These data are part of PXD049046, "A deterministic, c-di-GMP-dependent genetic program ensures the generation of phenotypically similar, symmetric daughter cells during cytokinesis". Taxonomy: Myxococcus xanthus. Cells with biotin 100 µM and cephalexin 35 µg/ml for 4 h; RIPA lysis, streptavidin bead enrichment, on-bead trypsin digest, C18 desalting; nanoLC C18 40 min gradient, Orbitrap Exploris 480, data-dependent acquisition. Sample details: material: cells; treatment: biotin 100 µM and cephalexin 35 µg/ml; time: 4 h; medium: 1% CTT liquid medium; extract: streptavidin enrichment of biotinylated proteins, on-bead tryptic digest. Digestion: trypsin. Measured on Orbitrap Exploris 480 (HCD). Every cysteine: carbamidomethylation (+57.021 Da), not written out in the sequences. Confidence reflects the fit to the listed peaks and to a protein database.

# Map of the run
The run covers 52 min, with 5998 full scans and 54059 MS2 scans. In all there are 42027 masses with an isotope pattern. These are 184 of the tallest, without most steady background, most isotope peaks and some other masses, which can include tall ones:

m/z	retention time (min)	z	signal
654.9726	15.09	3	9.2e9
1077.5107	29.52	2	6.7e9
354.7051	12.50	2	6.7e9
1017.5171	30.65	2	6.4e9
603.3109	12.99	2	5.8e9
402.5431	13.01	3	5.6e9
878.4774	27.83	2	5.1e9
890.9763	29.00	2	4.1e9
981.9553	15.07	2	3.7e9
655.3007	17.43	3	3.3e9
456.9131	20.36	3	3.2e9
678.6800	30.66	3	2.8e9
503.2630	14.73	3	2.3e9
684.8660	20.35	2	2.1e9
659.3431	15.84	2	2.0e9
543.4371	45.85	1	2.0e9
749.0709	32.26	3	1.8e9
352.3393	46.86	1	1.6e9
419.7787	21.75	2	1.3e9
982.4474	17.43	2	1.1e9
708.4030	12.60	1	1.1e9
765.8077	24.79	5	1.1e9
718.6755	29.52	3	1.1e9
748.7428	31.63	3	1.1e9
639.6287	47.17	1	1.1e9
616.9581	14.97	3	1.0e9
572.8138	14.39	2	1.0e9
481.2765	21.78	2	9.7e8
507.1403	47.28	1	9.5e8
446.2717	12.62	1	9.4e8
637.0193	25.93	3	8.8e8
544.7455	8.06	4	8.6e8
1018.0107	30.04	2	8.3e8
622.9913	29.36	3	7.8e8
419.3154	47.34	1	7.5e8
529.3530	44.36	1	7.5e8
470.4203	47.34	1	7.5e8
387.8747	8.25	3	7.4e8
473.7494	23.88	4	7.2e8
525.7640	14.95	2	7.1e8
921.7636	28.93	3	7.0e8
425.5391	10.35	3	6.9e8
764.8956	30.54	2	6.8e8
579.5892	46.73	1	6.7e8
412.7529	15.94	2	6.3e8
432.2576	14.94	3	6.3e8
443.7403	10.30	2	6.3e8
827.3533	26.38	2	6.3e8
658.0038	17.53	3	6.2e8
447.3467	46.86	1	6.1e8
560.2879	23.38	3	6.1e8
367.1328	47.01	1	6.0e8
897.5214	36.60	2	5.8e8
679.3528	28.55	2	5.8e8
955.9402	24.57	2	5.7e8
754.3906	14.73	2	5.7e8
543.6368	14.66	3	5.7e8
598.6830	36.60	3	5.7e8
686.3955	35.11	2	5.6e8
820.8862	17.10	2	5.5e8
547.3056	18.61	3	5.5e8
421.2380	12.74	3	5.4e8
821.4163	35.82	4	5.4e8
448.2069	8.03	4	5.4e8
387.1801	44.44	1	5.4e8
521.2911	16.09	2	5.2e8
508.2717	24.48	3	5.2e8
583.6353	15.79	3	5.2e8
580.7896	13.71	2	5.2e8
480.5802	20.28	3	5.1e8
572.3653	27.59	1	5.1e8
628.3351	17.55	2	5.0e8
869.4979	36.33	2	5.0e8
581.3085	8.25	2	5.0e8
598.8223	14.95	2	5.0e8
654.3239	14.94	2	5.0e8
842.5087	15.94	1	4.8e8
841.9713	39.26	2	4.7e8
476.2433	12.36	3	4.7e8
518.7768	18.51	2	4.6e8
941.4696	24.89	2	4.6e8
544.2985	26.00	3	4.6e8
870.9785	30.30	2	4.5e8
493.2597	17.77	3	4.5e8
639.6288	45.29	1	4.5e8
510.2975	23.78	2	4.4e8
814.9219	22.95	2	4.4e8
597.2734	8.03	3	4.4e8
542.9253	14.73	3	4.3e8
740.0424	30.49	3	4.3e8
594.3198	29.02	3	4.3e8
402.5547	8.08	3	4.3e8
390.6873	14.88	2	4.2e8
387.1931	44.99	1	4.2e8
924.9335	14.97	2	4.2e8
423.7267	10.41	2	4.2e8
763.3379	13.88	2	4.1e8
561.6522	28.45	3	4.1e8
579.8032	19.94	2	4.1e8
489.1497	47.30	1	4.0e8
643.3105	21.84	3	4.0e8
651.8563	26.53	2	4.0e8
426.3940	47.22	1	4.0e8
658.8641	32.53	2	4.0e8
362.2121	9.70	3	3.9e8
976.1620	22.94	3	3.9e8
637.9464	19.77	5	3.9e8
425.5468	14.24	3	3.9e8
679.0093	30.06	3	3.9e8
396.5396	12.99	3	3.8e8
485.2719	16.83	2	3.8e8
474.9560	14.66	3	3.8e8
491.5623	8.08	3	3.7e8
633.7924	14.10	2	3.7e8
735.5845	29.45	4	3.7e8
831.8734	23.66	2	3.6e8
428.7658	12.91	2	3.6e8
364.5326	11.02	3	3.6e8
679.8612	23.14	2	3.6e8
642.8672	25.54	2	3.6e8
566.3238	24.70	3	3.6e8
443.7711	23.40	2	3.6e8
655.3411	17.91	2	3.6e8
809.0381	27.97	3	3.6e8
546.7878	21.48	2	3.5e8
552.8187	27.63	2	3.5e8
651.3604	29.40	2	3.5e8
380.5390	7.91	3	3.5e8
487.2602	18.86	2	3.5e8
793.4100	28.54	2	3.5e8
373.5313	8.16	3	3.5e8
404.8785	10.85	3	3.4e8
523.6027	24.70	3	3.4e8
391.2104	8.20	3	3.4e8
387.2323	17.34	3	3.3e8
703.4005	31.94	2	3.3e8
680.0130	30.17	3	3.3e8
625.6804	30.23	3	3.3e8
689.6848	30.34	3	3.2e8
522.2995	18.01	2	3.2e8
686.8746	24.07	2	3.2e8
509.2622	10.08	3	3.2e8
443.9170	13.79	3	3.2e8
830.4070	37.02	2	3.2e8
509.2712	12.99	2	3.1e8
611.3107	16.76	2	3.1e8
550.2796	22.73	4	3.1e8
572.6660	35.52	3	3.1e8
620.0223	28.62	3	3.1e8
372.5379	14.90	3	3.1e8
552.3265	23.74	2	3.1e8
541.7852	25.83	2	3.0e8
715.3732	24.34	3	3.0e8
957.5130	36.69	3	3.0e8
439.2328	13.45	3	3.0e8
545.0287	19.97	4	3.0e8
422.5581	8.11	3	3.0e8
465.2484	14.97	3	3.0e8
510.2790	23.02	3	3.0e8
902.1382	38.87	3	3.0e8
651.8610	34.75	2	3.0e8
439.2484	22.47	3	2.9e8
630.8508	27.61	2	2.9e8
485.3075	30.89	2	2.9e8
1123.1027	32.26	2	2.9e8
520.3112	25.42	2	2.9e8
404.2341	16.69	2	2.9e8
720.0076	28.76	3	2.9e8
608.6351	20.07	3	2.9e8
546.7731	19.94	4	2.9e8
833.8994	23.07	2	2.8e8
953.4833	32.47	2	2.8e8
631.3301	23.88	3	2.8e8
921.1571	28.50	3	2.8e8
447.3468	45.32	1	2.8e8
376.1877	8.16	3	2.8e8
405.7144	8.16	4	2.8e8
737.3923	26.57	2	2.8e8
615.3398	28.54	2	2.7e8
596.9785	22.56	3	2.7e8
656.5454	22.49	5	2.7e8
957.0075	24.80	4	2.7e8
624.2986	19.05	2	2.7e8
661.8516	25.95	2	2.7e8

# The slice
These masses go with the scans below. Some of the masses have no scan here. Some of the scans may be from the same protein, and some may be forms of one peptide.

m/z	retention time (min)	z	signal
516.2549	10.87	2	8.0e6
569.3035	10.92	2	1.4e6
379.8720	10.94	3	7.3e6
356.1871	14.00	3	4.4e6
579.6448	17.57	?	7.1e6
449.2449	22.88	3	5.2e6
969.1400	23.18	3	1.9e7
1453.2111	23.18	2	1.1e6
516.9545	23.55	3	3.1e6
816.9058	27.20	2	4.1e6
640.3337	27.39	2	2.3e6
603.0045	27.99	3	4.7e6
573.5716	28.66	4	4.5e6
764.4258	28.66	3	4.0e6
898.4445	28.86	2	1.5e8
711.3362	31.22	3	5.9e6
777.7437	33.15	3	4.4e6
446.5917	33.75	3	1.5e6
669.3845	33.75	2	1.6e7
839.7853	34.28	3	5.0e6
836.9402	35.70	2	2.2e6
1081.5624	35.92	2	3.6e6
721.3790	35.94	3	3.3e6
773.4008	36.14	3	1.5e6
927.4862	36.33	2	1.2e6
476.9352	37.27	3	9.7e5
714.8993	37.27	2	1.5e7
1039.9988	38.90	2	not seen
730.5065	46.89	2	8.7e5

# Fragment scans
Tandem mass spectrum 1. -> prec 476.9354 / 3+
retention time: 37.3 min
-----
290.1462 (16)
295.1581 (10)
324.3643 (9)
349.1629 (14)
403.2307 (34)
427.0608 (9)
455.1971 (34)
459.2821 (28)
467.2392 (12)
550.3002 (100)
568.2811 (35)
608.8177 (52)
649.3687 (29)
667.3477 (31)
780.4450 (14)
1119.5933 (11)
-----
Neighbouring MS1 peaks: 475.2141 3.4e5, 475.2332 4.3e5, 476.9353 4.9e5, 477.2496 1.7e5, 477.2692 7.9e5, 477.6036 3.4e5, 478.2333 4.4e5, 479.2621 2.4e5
Fragment annotation:
ion	m/z
y2+	290.1462
y3+	403.2307
internal PPME	455.1971
y4+	550.3002
internal PPMEI	568.2811
y10++	608.8177
y5+	649.3687
b6+	667.3477
b7+	780.4450
y9+	1119.5933
Matches:
1. VLPPMEIVFLDR - confident

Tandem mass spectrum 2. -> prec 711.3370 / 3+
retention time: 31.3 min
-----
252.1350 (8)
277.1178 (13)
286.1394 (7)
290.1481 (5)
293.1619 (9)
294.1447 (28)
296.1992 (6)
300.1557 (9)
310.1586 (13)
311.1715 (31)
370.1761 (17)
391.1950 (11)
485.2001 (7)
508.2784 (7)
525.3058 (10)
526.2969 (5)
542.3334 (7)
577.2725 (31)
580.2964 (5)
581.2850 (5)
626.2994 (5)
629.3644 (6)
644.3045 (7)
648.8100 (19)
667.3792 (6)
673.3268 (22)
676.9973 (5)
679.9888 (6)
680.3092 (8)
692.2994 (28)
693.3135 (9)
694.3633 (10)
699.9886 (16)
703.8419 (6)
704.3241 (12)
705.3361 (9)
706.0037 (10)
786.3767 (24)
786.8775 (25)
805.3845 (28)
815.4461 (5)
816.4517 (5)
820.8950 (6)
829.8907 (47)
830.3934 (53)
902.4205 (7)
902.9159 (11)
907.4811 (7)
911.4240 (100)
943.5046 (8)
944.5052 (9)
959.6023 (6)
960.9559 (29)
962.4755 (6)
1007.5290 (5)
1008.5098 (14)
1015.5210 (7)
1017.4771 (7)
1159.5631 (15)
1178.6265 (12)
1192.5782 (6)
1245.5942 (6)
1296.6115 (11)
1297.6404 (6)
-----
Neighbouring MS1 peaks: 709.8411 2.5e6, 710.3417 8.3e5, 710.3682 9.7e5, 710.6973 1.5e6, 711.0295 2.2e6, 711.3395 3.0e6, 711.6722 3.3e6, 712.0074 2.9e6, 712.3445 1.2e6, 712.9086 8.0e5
Fragment annotation:
ion	m/z
y2+	290.1481
b3-H2O+	293.1619
b3-NH3+	294.1447
b3+	311.1715
y3+	391.1950
y4+	577.2725
y8++	648.8100
y14+++	673.3268
y5+	692.2994
y9-H2O++	703.8419
y9-NH3++	704.3241
prec-H2O+++	705.3361
y10++	786.3767
y10++ iso1	786.8775
y6+	805.3845
y11++	829.8907
y11++ iso1	830.3934
y12-H2O++	902.4205
y12-NH3++	902.9159
y12++	911.4240
y13++	960.9559
y7+	1159.5631
y8+	1296.6115
Matches:
1. NPVYSFQHK(bio)LDWTDR - probable

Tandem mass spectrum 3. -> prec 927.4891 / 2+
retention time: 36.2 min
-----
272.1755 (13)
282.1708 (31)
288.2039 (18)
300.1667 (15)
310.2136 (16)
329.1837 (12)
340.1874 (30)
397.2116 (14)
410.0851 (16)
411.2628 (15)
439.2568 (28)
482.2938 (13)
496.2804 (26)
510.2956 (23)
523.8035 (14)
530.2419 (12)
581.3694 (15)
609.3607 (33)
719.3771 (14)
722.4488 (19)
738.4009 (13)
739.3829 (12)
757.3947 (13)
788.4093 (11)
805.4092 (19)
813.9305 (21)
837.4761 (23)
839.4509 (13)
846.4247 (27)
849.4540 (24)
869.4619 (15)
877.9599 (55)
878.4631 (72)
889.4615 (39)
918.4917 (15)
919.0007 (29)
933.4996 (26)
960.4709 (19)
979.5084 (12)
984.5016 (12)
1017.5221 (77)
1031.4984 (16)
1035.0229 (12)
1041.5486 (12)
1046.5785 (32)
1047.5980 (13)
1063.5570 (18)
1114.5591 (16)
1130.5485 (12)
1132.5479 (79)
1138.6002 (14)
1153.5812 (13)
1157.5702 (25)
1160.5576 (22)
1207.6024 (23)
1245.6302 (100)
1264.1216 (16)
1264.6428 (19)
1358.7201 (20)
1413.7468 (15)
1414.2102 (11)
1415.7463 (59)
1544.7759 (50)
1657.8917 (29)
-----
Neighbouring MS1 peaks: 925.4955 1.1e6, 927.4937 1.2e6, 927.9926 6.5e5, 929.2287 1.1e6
Fragment annotation:
ion	m/z
y2+	288.2039
b3+	310.2136
internal PIE	340.1874
internal PIEG	397.2116
a4+	411.2628
b4+	439.2568
b5+	496.2804
internal PIEGL	510.2956
a6+	581.3694
b6+	609.3607
b7+	722.4488
y6+	788.4093
b8+	837.4761
y16-NH3++	869.4619
y16++	877.9599
y16++ iso1	878.4631
y7+	889.4615
prec-H2O++	918.4917
prec-NH3++	919.0007
y9+	1017.5221
y10-H2O+	1114.5591
y10+	1132.5479
y11+	1245.6302
y12+	1358.7201
y13+	1415.7463
y14+	1544.7759
y15+	1657.8917
Matches:
1. VPIEGLLDGATEELELR - probable

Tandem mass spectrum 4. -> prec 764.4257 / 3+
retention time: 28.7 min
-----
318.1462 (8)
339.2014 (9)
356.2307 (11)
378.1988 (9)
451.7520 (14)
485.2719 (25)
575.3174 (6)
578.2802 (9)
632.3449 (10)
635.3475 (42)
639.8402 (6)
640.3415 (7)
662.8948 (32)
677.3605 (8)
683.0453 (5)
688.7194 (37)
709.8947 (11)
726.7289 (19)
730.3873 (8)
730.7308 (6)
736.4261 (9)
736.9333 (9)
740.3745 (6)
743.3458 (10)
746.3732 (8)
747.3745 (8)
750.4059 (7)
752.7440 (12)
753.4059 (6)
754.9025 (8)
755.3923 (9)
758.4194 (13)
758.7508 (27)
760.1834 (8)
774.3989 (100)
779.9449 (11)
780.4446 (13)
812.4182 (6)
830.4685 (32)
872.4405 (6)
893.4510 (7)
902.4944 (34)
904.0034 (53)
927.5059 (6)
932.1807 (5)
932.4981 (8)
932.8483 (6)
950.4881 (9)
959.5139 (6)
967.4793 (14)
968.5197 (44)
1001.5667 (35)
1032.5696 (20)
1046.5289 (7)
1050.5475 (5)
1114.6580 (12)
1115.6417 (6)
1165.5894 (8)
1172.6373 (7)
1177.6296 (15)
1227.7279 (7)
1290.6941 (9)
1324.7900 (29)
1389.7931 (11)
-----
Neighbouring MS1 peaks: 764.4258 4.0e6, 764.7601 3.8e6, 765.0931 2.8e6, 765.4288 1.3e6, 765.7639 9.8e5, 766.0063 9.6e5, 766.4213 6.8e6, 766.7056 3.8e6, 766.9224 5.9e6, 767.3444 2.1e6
Fragment annotation:
ion	m/z
b3-NH3+	339.2014
b3+	356.2307
y4+	378.1988
y9++	451.7520
b4+	485.2719
y6+	578.2802
b5+	632.3449
y13++	662.8948
y19+++	688.7194
y20+++	726.7289
y14++	736.4261
y14++ iso1	736.9333
prec-H2O+++	758.4194
prec-NH3+++	758.7508
y8+	774.3989
y15++	779.9449
y15++ iso1	780.4446
y16++	830.4685
y9+	902.4944
y17++	904.0034
y18-H2O++	959.5139
b8+	967.4793
y18++	968.5197
y10+	1001.5667
y19++	1032.5696
b9-H2O+	1046.5289
y11+	1114.6580
b10+	1177.6296
y12+	1227.7279
b11+	1290.6941
y13+	1324.7900
b12+	1389.7931
Matches:
1. LNKEFTSFPLIVKPVAEGSSK - confident

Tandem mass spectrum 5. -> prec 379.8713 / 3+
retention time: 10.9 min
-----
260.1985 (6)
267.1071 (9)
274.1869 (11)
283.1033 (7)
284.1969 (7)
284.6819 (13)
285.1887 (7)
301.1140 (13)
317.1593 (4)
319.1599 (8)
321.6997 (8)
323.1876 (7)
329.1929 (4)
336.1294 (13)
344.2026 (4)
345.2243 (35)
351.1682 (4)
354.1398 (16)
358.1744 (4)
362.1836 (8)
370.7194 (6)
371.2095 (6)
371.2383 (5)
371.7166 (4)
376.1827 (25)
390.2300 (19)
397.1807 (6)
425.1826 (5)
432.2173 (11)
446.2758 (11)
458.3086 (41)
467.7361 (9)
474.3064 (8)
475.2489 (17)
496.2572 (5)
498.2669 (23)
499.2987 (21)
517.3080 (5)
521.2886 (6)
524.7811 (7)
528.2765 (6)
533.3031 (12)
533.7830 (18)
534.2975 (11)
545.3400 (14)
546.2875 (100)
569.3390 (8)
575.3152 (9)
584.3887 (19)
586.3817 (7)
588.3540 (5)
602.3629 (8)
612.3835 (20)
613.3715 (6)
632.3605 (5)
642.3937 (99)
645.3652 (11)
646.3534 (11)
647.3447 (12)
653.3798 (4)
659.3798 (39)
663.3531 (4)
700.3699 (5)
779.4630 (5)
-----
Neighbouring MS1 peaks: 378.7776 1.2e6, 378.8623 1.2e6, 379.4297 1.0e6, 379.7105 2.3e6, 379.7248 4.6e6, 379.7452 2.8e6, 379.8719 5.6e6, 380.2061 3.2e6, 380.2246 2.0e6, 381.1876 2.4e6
Fragment annotation:
ion	m/z
y6++	321.6997
internal SEH-H2O	336.1294
internal SEH	354.1398
y7++	390.2300
y4+	474.3064
y9++	498.2669
y10-H2O++	524.7811
y10++	533.7830
y5+	545.3400
y6+	642.3937
Matches:
1. AASEHPASVLR - confident

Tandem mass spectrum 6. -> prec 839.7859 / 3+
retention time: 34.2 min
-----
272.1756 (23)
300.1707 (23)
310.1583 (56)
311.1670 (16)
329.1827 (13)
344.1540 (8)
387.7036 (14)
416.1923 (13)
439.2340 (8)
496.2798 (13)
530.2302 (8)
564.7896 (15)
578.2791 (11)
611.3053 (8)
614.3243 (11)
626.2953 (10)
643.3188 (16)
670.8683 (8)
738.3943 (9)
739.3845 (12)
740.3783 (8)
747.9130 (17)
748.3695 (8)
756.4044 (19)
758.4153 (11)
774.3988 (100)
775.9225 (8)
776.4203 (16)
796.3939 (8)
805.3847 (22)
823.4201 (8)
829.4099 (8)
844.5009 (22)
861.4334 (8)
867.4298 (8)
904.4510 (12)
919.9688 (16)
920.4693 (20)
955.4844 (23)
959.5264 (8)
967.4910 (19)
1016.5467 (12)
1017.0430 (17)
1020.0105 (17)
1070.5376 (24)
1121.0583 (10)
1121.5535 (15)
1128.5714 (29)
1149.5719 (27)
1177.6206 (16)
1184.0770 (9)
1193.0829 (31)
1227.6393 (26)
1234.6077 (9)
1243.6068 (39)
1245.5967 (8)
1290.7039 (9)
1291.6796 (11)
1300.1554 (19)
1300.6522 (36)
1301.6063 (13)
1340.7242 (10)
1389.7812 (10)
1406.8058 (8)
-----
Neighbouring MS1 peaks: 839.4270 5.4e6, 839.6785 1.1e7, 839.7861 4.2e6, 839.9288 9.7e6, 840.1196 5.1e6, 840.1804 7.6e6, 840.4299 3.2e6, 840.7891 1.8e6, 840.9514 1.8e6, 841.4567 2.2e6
Fragment annotation:
ion	m/z
y8++	387.7036
y9++	564.7896
y6+	578.2791
y10++	614.3243
y11++	670.8683
y8+	774.3988
b8+	967.4910
y17++	1017.0430
y9+	1128.5714
b10+	1177.6206
y10+	1227.6393
b11+	1290.7039
y11+	1340.7242
b12+	1389.7812
Matches:
1. LNKEFTSFPLIVK(bio)PVAEGSSK - possible

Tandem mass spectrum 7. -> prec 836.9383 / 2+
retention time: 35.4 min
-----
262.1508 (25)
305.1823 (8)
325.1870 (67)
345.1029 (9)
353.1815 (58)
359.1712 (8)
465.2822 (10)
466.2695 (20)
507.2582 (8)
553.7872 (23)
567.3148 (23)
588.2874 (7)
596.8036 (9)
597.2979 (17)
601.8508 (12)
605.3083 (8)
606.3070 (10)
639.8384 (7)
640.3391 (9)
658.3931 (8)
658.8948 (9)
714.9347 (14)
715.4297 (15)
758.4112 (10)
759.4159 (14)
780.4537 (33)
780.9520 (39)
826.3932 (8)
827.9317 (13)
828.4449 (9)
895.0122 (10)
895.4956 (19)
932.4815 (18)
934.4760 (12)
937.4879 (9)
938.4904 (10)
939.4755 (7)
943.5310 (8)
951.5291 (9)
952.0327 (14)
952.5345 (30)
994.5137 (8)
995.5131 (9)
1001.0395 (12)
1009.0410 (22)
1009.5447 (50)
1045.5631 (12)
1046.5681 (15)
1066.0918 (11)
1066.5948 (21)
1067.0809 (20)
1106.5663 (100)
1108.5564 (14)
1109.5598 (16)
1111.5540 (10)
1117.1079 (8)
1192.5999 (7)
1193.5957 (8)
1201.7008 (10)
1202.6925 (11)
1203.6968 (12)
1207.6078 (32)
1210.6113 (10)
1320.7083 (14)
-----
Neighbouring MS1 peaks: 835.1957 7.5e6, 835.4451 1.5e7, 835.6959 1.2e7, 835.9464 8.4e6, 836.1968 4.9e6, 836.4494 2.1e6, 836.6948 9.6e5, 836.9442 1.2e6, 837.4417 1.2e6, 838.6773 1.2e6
Fragment annotation:
ion	m/z
y3+	305.1823
a4+	325.1870
b4+	353.1815
internal PNF	359.1712
b5+	466.2695
y5+	507.2582
y10++	553.7872
b6+	567.3148
prec-H2O++	827.9317
y10+	1106.5663
y11+	1207.6078
y12+	1320.7083
Matches:
1. (pyro)-QAGILTPNFQLMATGK - probable

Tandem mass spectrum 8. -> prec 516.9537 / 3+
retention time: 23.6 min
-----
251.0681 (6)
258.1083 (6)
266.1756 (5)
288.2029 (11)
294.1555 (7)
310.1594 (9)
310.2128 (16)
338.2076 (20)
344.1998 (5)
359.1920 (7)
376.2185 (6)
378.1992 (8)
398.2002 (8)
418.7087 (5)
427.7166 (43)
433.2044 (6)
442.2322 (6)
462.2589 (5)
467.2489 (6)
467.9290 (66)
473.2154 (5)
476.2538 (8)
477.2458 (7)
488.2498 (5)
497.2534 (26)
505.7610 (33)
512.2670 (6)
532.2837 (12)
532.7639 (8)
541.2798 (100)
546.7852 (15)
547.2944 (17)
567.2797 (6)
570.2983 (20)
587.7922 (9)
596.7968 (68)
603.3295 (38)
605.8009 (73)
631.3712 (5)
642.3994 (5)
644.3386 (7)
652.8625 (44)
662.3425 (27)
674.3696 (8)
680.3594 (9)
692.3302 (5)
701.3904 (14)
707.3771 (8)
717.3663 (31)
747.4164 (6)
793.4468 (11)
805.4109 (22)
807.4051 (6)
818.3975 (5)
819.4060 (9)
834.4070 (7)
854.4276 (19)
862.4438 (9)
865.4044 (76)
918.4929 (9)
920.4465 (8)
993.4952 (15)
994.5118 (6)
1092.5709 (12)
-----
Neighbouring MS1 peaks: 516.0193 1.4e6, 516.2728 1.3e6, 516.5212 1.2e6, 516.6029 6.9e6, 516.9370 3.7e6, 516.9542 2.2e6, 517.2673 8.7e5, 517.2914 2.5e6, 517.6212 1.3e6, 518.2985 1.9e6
Fragment annotation:
ion	m/z
internal PVI	310.2128
b3+	344.1998
y4+	378.1992
y8++	433.2044
y13+++	467.9290
y9-H2O++	488.2498
y9++	497.2534
y10++	546.7852
y11++	603.3295
y12-NH3++	644.3386
y12++	652.8625
y13++	701.3904
y8+	865.4044
y9+	993.4952
y10+	1092.5709
Matches:
1. FPVIVKPNFEGSSK - confident

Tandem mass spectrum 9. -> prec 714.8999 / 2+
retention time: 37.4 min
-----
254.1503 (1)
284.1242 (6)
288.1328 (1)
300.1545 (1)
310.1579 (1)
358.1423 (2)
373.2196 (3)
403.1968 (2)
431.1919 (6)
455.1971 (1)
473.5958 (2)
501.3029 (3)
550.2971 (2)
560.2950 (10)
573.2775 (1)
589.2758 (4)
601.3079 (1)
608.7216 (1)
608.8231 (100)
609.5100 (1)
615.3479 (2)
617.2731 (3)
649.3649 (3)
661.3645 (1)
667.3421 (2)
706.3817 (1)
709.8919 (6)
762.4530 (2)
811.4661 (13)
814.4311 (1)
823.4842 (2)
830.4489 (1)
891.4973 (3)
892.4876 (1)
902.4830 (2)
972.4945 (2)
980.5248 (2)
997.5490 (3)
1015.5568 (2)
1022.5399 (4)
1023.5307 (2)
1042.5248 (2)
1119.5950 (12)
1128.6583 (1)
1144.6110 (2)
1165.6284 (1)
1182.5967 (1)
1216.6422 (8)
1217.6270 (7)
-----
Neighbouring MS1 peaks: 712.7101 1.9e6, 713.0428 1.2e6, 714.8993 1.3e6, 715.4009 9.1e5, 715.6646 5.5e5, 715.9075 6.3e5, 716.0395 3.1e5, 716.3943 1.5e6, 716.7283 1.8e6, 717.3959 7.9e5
The same neutral mass as scan 1, in a different charge state and at about the same time. Recurring here: scan 1's b6+, y4+, y5+, y9+ and y10++.
Fragment annotation:
ion	m/z
internal PME	358.1423
y6-NH3++	373.2196
internal PPME	455.1971
y4+	550.2971
y9++	560.2950
y10++	608.8231
y5+	649.3649
b6+	667.3421
prec-NH3++	706.3817
y6+	762.4530
y7+	891.4973
y8+	1022.5399
y9+	1119.5950
y10+	1216.6422
Matches:
1. VLPPMEIVFLDR - confident

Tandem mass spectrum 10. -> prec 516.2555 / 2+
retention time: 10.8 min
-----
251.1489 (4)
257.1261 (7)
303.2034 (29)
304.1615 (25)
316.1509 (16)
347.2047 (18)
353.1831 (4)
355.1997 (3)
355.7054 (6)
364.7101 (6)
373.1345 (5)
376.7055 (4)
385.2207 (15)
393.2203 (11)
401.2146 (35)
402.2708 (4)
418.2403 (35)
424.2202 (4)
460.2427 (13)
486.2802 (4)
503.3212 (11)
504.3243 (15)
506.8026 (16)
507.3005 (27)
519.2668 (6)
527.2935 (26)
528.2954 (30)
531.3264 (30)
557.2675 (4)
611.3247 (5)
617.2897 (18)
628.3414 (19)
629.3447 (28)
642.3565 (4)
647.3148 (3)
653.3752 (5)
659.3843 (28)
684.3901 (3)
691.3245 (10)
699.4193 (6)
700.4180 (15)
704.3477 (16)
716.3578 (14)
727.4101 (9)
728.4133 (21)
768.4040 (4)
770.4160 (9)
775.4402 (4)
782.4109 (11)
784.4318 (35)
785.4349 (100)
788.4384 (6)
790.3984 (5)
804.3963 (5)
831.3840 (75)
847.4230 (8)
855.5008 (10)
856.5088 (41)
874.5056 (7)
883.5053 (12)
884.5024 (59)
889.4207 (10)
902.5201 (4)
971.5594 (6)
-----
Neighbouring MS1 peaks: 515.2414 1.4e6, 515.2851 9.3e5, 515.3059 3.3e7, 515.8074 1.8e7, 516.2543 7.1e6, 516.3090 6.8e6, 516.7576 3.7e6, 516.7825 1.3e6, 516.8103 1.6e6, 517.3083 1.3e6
Fragment annotation: none made
Matches: unassigned
Some peaks fit a peptide that may have been co-isolated: RVVGDTVGVK, 2+, precursor 515.31. Ions: y3+ 303.2034, y4+ 402.2708, y5+ 503.3212, b5+ 527.2935, b6+ 628.3414, b7+ 727.4101, b8+ 784.4318, b9+ 883.5053

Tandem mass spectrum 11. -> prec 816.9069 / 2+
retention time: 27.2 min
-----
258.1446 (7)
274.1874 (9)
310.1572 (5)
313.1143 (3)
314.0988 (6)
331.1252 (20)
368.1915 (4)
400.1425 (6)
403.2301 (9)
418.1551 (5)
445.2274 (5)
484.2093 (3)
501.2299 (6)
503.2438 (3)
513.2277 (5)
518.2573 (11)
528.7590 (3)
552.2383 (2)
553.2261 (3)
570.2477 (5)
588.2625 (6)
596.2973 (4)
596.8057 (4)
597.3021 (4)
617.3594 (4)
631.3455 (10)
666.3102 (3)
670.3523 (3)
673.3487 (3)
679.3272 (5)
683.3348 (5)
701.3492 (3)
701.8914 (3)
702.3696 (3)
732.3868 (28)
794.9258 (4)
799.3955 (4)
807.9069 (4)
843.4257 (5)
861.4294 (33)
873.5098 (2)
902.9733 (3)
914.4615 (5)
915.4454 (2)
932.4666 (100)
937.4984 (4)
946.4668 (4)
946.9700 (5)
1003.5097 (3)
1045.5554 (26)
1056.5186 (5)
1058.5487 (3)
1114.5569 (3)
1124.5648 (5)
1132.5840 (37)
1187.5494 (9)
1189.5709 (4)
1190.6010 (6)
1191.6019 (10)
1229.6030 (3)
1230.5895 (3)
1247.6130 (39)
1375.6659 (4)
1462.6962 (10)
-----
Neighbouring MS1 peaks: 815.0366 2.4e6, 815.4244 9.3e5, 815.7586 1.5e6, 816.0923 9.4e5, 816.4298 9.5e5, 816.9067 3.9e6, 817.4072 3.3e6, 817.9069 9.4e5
Fragment annotation:
ion	m/z
b3+	258.1446
y2+	274.1874
internal SQD-H2O	313.1143
internal SQD	331.1252
b4-H2O+	368.1915
y3+	403.2301
internal SQDS	418.1551
b5-NH3+	484.2093
b5+	501.2299
y4+	518.2573
b6-H2O+	570.2477
b6+	588.2625
y5+	631.3455
a7+	673.3487
y12-H2O++	679.3272
b7-H2O+	683.3348
b7+	701.3492
y6+	732.3868
prec-H2O++	807.9069
y7-H2O+	843.4257
y7+	861.4294
y8-H2O+	914.4615
y8-NH3+	915.4454
y8+	932.4666
y9+	1045.5554
y10+	1132.5840
y11-H2O+	1229.6030
b12+	1230.5895
y11+	1247.6130
y12+	1375.6659
y13+	1462.6962
Matches:
1. GISQDSIAETLDEVR - confident

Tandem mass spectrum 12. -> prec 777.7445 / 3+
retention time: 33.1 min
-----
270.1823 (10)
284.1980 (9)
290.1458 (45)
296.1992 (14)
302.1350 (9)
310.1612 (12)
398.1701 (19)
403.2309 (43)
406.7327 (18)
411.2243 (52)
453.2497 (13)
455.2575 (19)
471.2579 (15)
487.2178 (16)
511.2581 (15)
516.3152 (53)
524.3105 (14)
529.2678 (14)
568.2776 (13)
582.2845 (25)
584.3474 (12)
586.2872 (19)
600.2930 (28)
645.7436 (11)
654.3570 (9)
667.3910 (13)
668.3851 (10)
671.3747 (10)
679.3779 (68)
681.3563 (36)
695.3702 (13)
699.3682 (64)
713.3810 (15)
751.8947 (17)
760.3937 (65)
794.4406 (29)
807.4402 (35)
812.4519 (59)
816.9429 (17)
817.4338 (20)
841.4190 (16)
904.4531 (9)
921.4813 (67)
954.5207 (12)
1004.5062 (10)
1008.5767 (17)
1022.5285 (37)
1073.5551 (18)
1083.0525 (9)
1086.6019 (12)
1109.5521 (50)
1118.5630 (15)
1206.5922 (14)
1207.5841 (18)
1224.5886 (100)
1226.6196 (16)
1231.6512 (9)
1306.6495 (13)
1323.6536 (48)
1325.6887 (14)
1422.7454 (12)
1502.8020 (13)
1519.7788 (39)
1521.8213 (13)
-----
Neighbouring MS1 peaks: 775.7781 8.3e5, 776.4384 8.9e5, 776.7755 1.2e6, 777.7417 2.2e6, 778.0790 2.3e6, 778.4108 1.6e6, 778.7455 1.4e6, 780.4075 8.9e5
Fragment annotation: none made
Matches: unidentified

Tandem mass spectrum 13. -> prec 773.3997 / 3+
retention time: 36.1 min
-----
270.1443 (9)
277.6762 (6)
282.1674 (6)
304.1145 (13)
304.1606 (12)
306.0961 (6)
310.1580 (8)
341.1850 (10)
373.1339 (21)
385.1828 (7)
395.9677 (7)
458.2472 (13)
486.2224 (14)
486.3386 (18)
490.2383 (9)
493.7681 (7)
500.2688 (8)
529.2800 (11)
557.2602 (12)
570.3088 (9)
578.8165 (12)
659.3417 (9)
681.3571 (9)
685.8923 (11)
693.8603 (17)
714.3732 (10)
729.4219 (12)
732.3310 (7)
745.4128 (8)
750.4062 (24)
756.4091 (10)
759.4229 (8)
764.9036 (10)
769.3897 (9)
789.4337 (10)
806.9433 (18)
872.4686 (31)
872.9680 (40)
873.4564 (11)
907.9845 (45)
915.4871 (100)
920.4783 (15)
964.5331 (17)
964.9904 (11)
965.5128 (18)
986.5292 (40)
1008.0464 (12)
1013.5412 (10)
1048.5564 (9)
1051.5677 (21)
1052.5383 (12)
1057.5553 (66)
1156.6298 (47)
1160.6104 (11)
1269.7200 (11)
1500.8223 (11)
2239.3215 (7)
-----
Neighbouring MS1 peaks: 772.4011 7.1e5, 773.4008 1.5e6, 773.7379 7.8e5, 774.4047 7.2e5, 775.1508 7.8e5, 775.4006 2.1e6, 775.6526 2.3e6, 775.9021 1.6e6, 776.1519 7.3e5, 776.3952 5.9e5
Fragment annotation:
ion	m/z
b3+	304.1145
y2+	304.1606
b4-H2O+	373.1339
y8++	458.2472
b5-H2O+	486.2224
y9++	493.7681
y10++	529.2800
b6-H2O+	557.2602
y11-NH3++	570.3088
y11++	578.8165
y13++	685.8923
y14++	750.4062
y15++	806.9433
y16++	872.4686
y16++ iso1	872.9680
y17++	907.9845
y8+	915.4871
y18++	964.5331
y9+	986.5292
y19++	1008.0464
y20++	1051.5677
y10+	1057.5553
y11+	1156.6298
y12+	1269.7200
Matches:
1. TDSSLAMIETLVAAPGLSKEER - confident

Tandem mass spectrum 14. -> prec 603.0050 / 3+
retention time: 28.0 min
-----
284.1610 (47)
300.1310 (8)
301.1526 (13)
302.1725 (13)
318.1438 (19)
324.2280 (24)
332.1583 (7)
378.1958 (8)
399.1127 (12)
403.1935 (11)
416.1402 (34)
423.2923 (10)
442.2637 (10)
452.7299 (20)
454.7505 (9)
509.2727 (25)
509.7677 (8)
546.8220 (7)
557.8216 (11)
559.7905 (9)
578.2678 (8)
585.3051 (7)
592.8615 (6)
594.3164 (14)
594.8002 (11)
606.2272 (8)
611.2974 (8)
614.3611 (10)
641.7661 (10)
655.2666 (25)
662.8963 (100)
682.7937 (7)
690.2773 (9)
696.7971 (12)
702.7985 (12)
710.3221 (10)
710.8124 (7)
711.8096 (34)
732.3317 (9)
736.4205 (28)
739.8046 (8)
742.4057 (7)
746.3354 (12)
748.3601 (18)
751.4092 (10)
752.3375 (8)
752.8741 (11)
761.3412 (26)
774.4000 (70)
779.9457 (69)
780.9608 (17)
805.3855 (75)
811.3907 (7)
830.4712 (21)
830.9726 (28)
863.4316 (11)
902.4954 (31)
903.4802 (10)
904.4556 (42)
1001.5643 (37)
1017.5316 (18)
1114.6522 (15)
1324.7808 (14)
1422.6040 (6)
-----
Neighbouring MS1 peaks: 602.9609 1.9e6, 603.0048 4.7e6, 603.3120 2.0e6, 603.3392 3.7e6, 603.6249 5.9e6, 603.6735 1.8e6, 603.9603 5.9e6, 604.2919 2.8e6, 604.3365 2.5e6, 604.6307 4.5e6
Relative to scan 4, the neutral mass is about 484.26 Da lighter. Shared peaks include that scan's y9+, y10+, y11+, y13+, y13++, y14++, y15++ and y16++.
Fragment annotation:
ion	m/z
b3-H2O+	318.1438
internal PLI	324.2280
internal SFP	332.1583
y4+	378.1958
y11++	557.8216
y12++	614.3611
y13++	662.8963
y14++	736.4205
y8+	774.4000
y15++	779.9457
y16++	830.4712
y16++ iso1	830.9726
y9+	902.4954
y10+	1001.5643
y11+	1114.6522
y13+	1324.7808
Matches:
1. FTSFPLIVKPVAEGSSK - confident

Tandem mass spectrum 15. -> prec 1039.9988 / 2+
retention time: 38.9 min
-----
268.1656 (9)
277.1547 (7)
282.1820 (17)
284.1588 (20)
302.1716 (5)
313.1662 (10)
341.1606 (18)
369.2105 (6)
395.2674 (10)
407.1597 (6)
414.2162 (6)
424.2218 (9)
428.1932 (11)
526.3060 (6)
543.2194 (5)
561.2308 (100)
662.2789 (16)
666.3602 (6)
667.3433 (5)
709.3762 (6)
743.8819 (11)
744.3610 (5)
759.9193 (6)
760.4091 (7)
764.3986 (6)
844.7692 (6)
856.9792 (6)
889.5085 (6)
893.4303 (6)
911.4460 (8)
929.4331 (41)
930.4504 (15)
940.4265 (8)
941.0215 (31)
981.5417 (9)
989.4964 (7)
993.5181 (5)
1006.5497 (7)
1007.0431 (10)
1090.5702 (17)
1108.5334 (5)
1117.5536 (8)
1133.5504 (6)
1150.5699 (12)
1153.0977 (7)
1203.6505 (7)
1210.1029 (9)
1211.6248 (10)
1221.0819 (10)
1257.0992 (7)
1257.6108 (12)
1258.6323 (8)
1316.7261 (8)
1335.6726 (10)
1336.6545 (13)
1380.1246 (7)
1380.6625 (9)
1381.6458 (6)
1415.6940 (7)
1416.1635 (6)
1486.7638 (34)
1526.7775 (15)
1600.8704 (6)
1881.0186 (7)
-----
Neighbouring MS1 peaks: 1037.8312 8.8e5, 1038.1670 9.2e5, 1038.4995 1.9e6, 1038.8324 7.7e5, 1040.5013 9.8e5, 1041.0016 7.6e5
Fragment annotation:
ion	m/z
internal LPG	268.1656
b2+	277.1547
internal PGW	341.1606
y3+	407.1597
b3+	424.2218
internal PGWS	428.1932
y5-H2O+	543.2194
y5+	561.2308
y6+	662.2789
b5+	666.3602
y9+	929.4331
b7+	940.4265
b9-NH3+	1133.5504
b9+	1150.5699
Matches:
1. IYFIECNPLPGLTPGWSD - probable

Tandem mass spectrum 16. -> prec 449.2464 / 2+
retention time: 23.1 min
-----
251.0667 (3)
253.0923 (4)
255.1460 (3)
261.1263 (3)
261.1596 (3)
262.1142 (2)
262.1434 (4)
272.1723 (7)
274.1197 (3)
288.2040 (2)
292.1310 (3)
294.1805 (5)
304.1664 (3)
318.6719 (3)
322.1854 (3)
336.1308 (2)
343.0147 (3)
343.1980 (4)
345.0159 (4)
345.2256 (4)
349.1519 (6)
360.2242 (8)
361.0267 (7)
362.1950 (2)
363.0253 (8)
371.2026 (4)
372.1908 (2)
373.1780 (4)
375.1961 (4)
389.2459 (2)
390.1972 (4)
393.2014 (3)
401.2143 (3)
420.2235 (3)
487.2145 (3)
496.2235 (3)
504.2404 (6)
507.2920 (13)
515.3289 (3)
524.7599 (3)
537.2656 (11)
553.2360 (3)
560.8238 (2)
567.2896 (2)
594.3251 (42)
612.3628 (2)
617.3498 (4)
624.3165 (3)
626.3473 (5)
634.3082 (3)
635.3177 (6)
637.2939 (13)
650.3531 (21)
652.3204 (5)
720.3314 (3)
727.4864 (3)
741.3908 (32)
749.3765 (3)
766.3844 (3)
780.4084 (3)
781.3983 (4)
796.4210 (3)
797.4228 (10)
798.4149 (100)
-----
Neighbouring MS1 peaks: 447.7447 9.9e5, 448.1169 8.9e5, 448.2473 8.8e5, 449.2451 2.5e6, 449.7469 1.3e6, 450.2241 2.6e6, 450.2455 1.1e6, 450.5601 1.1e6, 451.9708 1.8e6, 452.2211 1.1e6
Fragment annotation:
ion	m/z
internal GFS-H2O	274.1197
internal GFS	292.1310
b3+	304.1664
y3-NH3+	343.1980
internal SFN	349.1519
y3+	360.2242
y6-H2O++	362.1950
y6++	371.2026
y4+	507.2920
y5+	594.3251
y6+	741.3908
y7-H2O+	780.4084
y7-NH3+	781.3983
y7+	798.4149
Matches:
1. VGFSFNVK - confident

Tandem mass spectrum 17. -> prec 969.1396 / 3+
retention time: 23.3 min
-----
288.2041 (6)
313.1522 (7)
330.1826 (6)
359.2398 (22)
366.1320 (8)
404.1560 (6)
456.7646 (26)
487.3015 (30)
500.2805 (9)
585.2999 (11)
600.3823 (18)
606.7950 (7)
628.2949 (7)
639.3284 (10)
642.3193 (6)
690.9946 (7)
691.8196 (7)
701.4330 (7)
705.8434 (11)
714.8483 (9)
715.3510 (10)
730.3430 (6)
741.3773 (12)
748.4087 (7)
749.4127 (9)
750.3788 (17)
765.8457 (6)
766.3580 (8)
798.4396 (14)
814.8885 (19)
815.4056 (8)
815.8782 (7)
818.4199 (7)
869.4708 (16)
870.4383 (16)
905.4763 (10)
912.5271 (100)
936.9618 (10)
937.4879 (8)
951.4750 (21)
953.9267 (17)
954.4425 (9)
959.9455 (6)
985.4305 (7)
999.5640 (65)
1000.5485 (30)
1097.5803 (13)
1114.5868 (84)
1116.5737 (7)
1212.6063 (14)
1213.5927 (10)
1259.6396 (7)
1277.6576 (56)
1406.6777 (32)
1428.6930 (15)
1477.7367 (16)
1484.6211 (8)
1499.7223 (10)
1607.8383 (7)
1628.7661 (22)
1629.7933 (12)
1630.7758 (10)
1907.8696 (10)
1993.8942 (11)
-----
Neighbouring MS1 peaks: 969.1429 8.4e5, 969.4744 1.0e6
Fragment annotation:
ion	m/z
y2+	288.2041
internal PNT	313.1522
y3+	359.2398
internal YDS	366.1320
y8++	456.7646
y4+	487.3015
y9++	500.2805
y5+	600.3823
y11++	639.3284
y6+	701.4330
b14-H2O++	705.8434
b14++	714.8483
b14++ iso1	715.3510
b15++	750.3788
b8+	798.4396
b16++	814.8885
b9+	869.4708
y8+	912.5271
b18++	953.9267
y9+	999.5640
b11+	1097.5803
y10+	1114.5868
b12+	1212.6063
y11-H2O+	1259.6396
y11+	1277.6576
y12+	1406.6777
b14+	1428.6930
y13+	1477.7367
b15+	1499.7223
b16+	1628.7661
b19+	1993.8942
Matches:
1. VKPTATAEAVEDSEAEYDSPNTLQAIR - confident

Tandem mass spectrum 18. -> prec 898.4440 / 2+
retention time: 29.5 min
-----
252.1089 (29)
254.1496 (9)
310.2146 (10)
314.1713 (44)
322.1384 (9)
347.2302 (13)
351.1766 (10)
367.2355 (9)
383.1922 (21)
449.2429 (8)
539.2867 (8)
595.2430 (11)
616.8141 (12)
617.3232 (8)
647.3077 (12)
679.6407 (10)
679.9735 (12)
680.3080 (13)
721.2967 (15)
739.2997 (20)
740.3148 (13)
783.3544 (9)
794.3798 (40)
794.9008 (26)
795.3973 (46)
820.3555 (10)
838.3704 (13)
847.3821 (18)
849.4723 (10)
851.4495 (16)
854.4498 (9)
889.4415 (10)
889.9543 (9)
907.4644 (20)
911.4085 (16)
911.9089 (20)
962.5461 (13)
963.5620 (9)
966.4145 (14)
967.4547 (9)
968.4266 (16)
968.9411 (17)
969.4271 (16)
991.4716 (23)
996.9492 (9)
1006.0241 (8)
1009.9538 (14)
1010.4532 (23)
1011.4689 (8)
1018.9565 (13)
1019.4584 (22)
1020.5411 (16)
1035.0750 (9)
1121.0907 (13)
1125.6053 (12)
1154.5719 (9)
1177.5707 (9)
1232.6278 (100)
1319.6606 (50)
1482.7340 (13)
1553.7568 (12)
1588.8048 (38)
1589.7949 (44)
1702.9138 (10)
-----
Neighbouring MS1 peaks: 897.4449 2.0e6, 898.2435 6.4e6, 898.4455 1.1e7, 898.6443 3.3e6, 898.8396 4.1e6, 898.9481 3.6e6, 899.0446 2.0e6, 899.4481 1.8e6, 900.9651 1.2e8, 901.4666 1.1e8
Fragment annotation:
ion	m/z
b3+	314.1713
internal AYS	322.1384
y11++	616.8141
y6+	647.3077
y7+	794.3798
b8+	889.4415
y8+	907.4644
y9+	1020.5411
y11+	1232.6278
y12+	1319.6606
y13+	1482.7340
y14+	1553.7568
Matches:
1. LEAYSPDLIFNTAEGR - confident

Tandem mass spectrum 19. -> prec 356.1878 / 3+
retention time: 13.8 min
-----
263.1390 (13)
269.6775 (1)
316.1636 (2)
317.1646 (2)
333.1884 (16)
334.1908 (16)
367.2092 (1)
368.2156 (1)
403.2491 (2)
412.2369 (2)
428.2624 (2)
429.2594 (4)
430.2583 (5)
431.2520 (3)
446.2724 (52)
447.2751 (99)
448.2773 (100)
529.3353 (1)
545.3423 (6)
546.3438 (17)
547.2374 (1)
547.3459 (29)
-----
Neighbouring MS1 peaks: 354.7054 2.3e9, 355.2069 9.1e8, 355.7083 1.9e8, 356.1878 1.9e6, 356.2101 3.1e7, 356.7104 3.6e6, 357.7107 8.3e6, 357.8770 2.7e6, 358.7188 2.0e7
Fragment annotation:
ion	m/z
y2-NH3+	316.1636
y2+	333.1884
y5++	367.2092
y3-H2O+	428.2624
y3+	446.2724
Matches:
1. MTTRMLWK - probable

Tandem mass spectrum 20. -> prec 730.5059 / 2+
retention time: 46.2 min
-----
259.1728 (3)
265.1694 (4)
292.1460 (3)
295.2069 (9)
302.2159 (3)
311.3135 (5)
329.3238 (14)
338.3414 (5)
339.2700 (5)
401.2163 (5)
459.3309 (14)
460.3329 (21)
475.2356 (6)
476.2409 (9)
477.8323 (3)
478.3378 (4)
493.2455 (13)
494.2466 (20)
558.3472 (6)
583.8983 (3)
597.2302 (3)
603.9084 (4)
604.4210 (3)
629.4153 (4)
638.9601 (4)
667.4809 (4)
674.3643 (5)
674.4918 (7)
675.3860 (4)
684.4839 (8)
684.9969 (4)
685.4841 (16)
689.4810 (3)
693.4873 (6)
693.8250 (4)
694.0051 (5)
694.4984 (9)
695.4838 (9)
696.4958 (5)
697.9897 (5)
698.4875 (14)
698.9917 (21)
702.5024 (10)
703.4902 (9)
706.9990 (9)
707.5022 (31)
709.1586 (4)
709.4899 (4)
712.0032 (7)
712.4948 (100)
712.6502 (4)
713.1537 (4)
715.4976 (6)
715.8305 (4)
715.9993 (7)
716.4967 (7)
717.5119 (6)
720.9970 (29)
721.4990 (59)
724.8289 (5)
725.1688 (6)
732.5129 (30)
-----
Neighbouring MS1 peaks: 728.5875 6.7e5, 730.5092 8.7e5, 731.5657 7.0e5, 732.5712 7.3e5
Fragment annotation: none made
Matches: no peptide assigned

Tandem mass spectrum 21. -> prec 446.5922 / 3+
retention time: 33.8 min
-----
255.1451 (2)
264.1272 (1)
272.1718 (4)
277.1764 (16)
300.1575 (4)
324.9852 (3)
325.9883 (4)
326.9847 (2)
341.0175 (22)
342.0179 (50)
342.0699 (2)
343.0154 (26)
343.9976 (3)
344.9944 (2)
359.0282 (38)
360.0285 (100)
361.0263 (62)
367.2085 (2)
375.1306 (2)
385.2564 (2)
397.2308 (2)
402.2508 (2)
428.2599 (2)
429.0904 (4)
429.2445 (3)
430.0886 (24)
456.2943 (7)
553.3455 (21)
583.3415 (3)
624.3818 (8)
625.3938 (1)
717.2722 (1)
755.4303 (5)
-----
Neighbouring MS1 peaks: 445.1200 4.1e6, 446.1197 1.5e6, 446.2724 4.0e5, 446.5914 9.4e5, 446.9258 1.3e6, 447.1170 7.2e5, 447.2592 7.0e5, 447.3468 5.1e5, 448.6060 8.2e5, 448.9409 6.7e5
Fragment annotation:
ion	m/z
y2-NH3+	255.1451
y2+	272.1718
y5++	277.1764
y3+	385.2564
y4+	456.2943
y5+	553.3455
b6+	583.3415
y6+	624.3818
y7+	755.4303
Matches:
1. GLIGEIMAPAIPR - confident

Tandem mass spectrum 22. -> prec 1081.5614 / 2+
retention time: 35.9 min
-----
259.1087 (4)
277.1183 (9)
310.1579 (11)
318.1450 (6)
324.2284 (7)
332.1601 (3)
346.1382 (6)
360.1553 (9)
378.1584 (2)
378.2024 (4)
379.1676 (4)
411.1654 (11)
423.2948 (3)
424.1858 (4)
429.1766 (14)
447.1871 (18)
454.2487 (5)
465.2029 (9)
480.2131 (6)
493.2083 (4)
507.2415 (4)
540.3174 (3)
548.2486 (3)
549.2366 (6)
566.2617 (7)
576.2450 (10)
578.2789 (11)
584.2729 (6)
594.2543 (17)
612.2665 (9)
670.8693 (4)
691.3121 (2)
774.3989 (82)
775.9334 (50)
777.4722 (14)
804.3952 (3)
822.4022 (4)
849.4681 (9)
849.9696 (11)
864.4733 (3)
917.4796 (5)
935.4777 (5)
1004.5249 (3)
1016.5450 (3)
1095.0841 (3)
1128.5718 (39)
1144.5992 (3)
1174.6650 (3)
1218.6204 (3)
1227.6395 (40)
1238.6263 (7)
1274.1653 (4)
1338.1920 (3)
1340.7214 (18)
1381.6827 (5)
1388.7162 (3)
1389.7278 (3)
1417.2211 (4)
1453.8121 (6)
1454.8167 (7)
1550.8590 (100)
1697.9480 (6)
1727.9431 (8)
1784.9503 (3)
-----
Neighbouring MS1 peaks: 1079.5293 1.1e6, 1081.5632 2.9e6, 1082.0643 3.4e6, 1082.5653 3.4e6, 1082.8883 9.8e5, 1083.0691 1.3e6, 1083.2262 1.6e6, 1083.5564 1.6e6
Relative to scan 4, the neutral mass is about 129.15 Da lighter. Shared peaks include scan 4's y4+, y6+ and y8+.
Fragment annotation:
ion	m/z
b2-H2O+	259.1087
b2+	277.1183
internal PLI	324.2284
internal SFP	332.1601
b3-H2O+	360.1553
y4+	378.2024
internal PLIV	423.2948
b4-H2O+	447.1871
internal VK(bio)	454.2487
b4+	465.2029
y5+	507.2415
y6+	578.2789
a5+	584.2729
b5-H2O+	594.2543
b5+	612.2665
y11++	670.8693
b6-H2O+	691.3121
y8+	774.3989
y13++	775.9334
internal PLIVK(bio)	777.4722
b7-H2O+	804.3952
b7+	822.4022
y14++	849.4681
y14++ iso1	849.9696
b8-H2O+	917.4796
b9-H2O+	1016.5450
y9+	1128.5718
y10+	1227.6395
y11+	1340.7214
b10+	1388.7162
b10+ iso1	1389.7278
y12+	1453.8121
y12+ iso1	1454.8167
y13+	1550.8590
Matches:
1. EFTSFPLIVK(bio)PVAEGSSK - probable

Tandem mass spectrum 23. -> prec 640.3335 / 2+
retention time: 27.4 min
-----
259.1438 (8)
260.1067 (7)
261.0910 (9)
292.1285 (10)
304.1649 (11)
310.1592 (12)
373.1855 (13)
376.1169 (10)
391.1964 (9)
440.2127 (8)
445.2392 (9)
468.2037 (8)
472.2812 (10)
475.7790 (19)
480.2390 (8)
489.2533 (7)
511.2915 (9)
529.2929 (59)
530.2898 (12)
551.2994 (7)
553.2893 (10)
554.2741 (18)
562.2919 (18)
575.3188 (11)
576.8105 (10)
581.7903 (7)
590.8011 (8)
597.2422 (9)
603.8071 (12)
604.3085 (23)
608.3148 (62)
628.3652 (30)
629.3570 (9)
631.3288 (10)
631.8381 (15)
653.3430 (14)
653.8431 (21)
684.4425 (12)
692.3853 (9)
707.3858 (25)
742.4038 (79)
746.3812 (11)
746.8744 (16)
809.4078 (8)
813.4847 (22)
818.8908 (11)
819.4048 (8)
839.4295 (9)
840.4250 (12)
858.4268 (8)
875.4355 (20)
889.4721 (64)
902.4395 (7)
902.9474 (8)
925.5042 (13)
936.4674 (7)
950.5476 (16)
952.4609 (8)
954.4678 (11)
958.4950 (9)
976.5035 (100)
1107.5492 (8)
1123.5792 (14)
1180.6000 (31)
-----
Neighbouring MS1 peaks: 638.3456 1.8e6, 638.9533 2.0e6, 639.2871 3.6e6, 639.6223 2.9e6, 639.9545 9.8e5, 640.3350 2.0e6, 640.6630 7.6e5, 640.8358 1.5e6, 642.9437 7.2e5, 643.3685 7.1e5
Against scan 16, the neutral mass is about 382.17 Da heavier. Recurring here: that scan's b3+. Moved by the same mass, divided by the ion's charge: scan 16's y3+ to 742.4038 (y4+ here), y4+ to 889.4721 (y5+ here), y5+ to 976.5035 (y6+ here), y6+ to 1123.5792 (y7+ here), y6++ to 562.2919 (y7++ here).
Fragment annotation:
ion	m/z
internal GFS	292.1285
b3+	304.1649
b4-H2O+	373.1855
b4+	391.1964
y5++	445.2392
y6-NH3++	480.2390
y2+	529.2929
b8++	553.2893
y7++	562.2919
y8-H2O++	581.7903
y8++	590.8011
y3+	628.3652
prec-H2O++	631.3288
y4+	742.4038
y5+	889.4721
y6-H2O+	958.4950
y6+	976.5035
y7+	1123.5792
y8+	1180.6000
Matches:
1. VGFSFNVK(bio)R - probable

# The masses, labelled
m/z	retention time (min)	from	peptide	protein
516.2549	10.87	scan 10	unlabelled	-
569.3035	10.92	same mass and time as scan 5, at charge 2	AASEHPASVLR	D-alanine-D-alanine ligase family protein (Q1D4Z8)
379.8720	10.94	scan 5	AASEHPASVLR	D-alanine-D-alanine ligase family protein (Q1D4Z8)
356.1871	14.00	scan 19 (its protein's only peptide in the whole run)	MTTRMLWK	Outer membrane protein beta-barrel domain-containing protein (A0AAE6G7L1) (rests on one peptide)
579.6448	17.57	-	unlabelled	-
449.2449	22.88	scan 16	VGFSFNVK	D-alanine-D-alanine ligase family protein (Q1D4Z8)
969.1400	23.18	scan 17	VKPTATAEAVEDSEAEYDSPNTLQAIR	D-alanine-D-alanine ligase family protein (Q1D4Z8)
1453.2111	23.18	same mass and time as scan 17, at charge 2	VKPTATAEAVEDSEAEYDSPNTLQAIR	D-alanine-D-alanine ligase family protein (Q1D4Z8)
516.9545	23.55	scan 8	FPVIVKPNFEGSSK	D-alanine-D-alanine ligase family protein (Q1D4Z8)
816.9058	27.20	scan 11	GISQDSIAETLDEVR	D-alanine-D-alanine ligase family protein (Q1D4Z8)
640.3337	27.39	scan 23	VGFSFNVK(bio)R	D-alanine-D-alanine ligase family protein (Q1D4Z8)
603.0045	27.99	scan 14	FTSFPLIVKPVAEGSSK	D-alanine-D-alanine ligase family protein (Q1D4Z8)
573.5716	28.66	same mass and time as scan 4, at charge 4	LNKEFTSFPLIVKPVAEGSSK	D-alanine-D-alanine ligase family protein (Q1D4Z8)
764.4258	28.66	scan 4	LNKEFTSFPLIVKPVAEGSSK	D-alanine-D-alanine ligase family protein (Q1D4Z8)
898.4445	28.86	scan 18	LEAYSPDLIFNTAEGR	D-alanine-D-alanine ligase family protein (Q1D4Z8)
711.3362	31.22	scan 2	NPVYSFQHK(bio)LDWTDR	D-alanine-D-alanine ligase family protein (Q1D4Z8)
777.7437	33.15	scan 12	unlabelled	-
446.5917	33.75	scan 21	GLIGEIMAPAIPR	D-alanine-D-alanine ligase family protein (Q1D4Z8)
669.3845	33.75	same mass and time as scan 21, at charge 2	GLIGEIMAPAIPR	D-alanine-D-alanine ligase family protein (Q1D4Z8)
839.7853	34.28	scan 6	LNKEFTSFPLIVK(bio)PVAEGSSK (only a guess)	D-alanine-D-alanine ligase family protein (Q1D4Z8), if the peptide is right
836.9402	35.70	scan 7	(pyro)-QAGILTPNFQLMATGK	D-alanine-D-alanine ligase family protein (Q1D4Z8)
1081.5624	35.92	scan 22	EFTSFPLIVK(bio)PVAEGSSK	D-alanine-D-alanine ligase family protein (Q1D4Z8)
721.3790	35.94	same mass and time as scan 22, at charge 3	EFTSFPLIVK(bio)PVAEGSSK	D-alanine-D-alanine ligase family protein (Q1D4Z8)
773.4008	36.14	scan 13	TDSSLAMIETLVAAPGLSKEER	N-acetyltransferase domain-containing protein (A0A4Y6B7Q0)
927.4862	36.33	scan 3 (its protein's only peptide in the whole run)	VPIEGLLDGATEELELR	DUF6484 domain-containing protein (A0AAE6FXC1) (rests on one peptide)
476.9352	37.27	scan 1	VLPPMEIVFLDR	D-alanine-D-alanine ligase family protein (Q1D4Z8)
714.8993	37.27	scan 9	VLPPMEIVFLDR	D-alanine-D-alanine ligase family protein (Q1D4Z8)
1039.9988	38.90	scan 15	IYFIECNPLPGLTPGWSD	D-alanine-D-alanine ligase family protein (Q1D4Z8)
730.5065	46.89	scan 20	unlabelled	-

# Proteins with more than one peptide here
- Scans 1, 2, 4, 5, 7, 8, 9, 11, 14, 15, 16, 17, 18, 21, 22 and 23: 15 peptides of D-alanine-D-alanine ligase family protein (MXAN_4097, Q1D4Z8). These scans cover residues 56-71, 138-166, 348-383, 464-479, 482-502, 554-565, 569-583, 629-646, 660-672 and 681-691 of its 729 residues. Scan 6 may belong here too.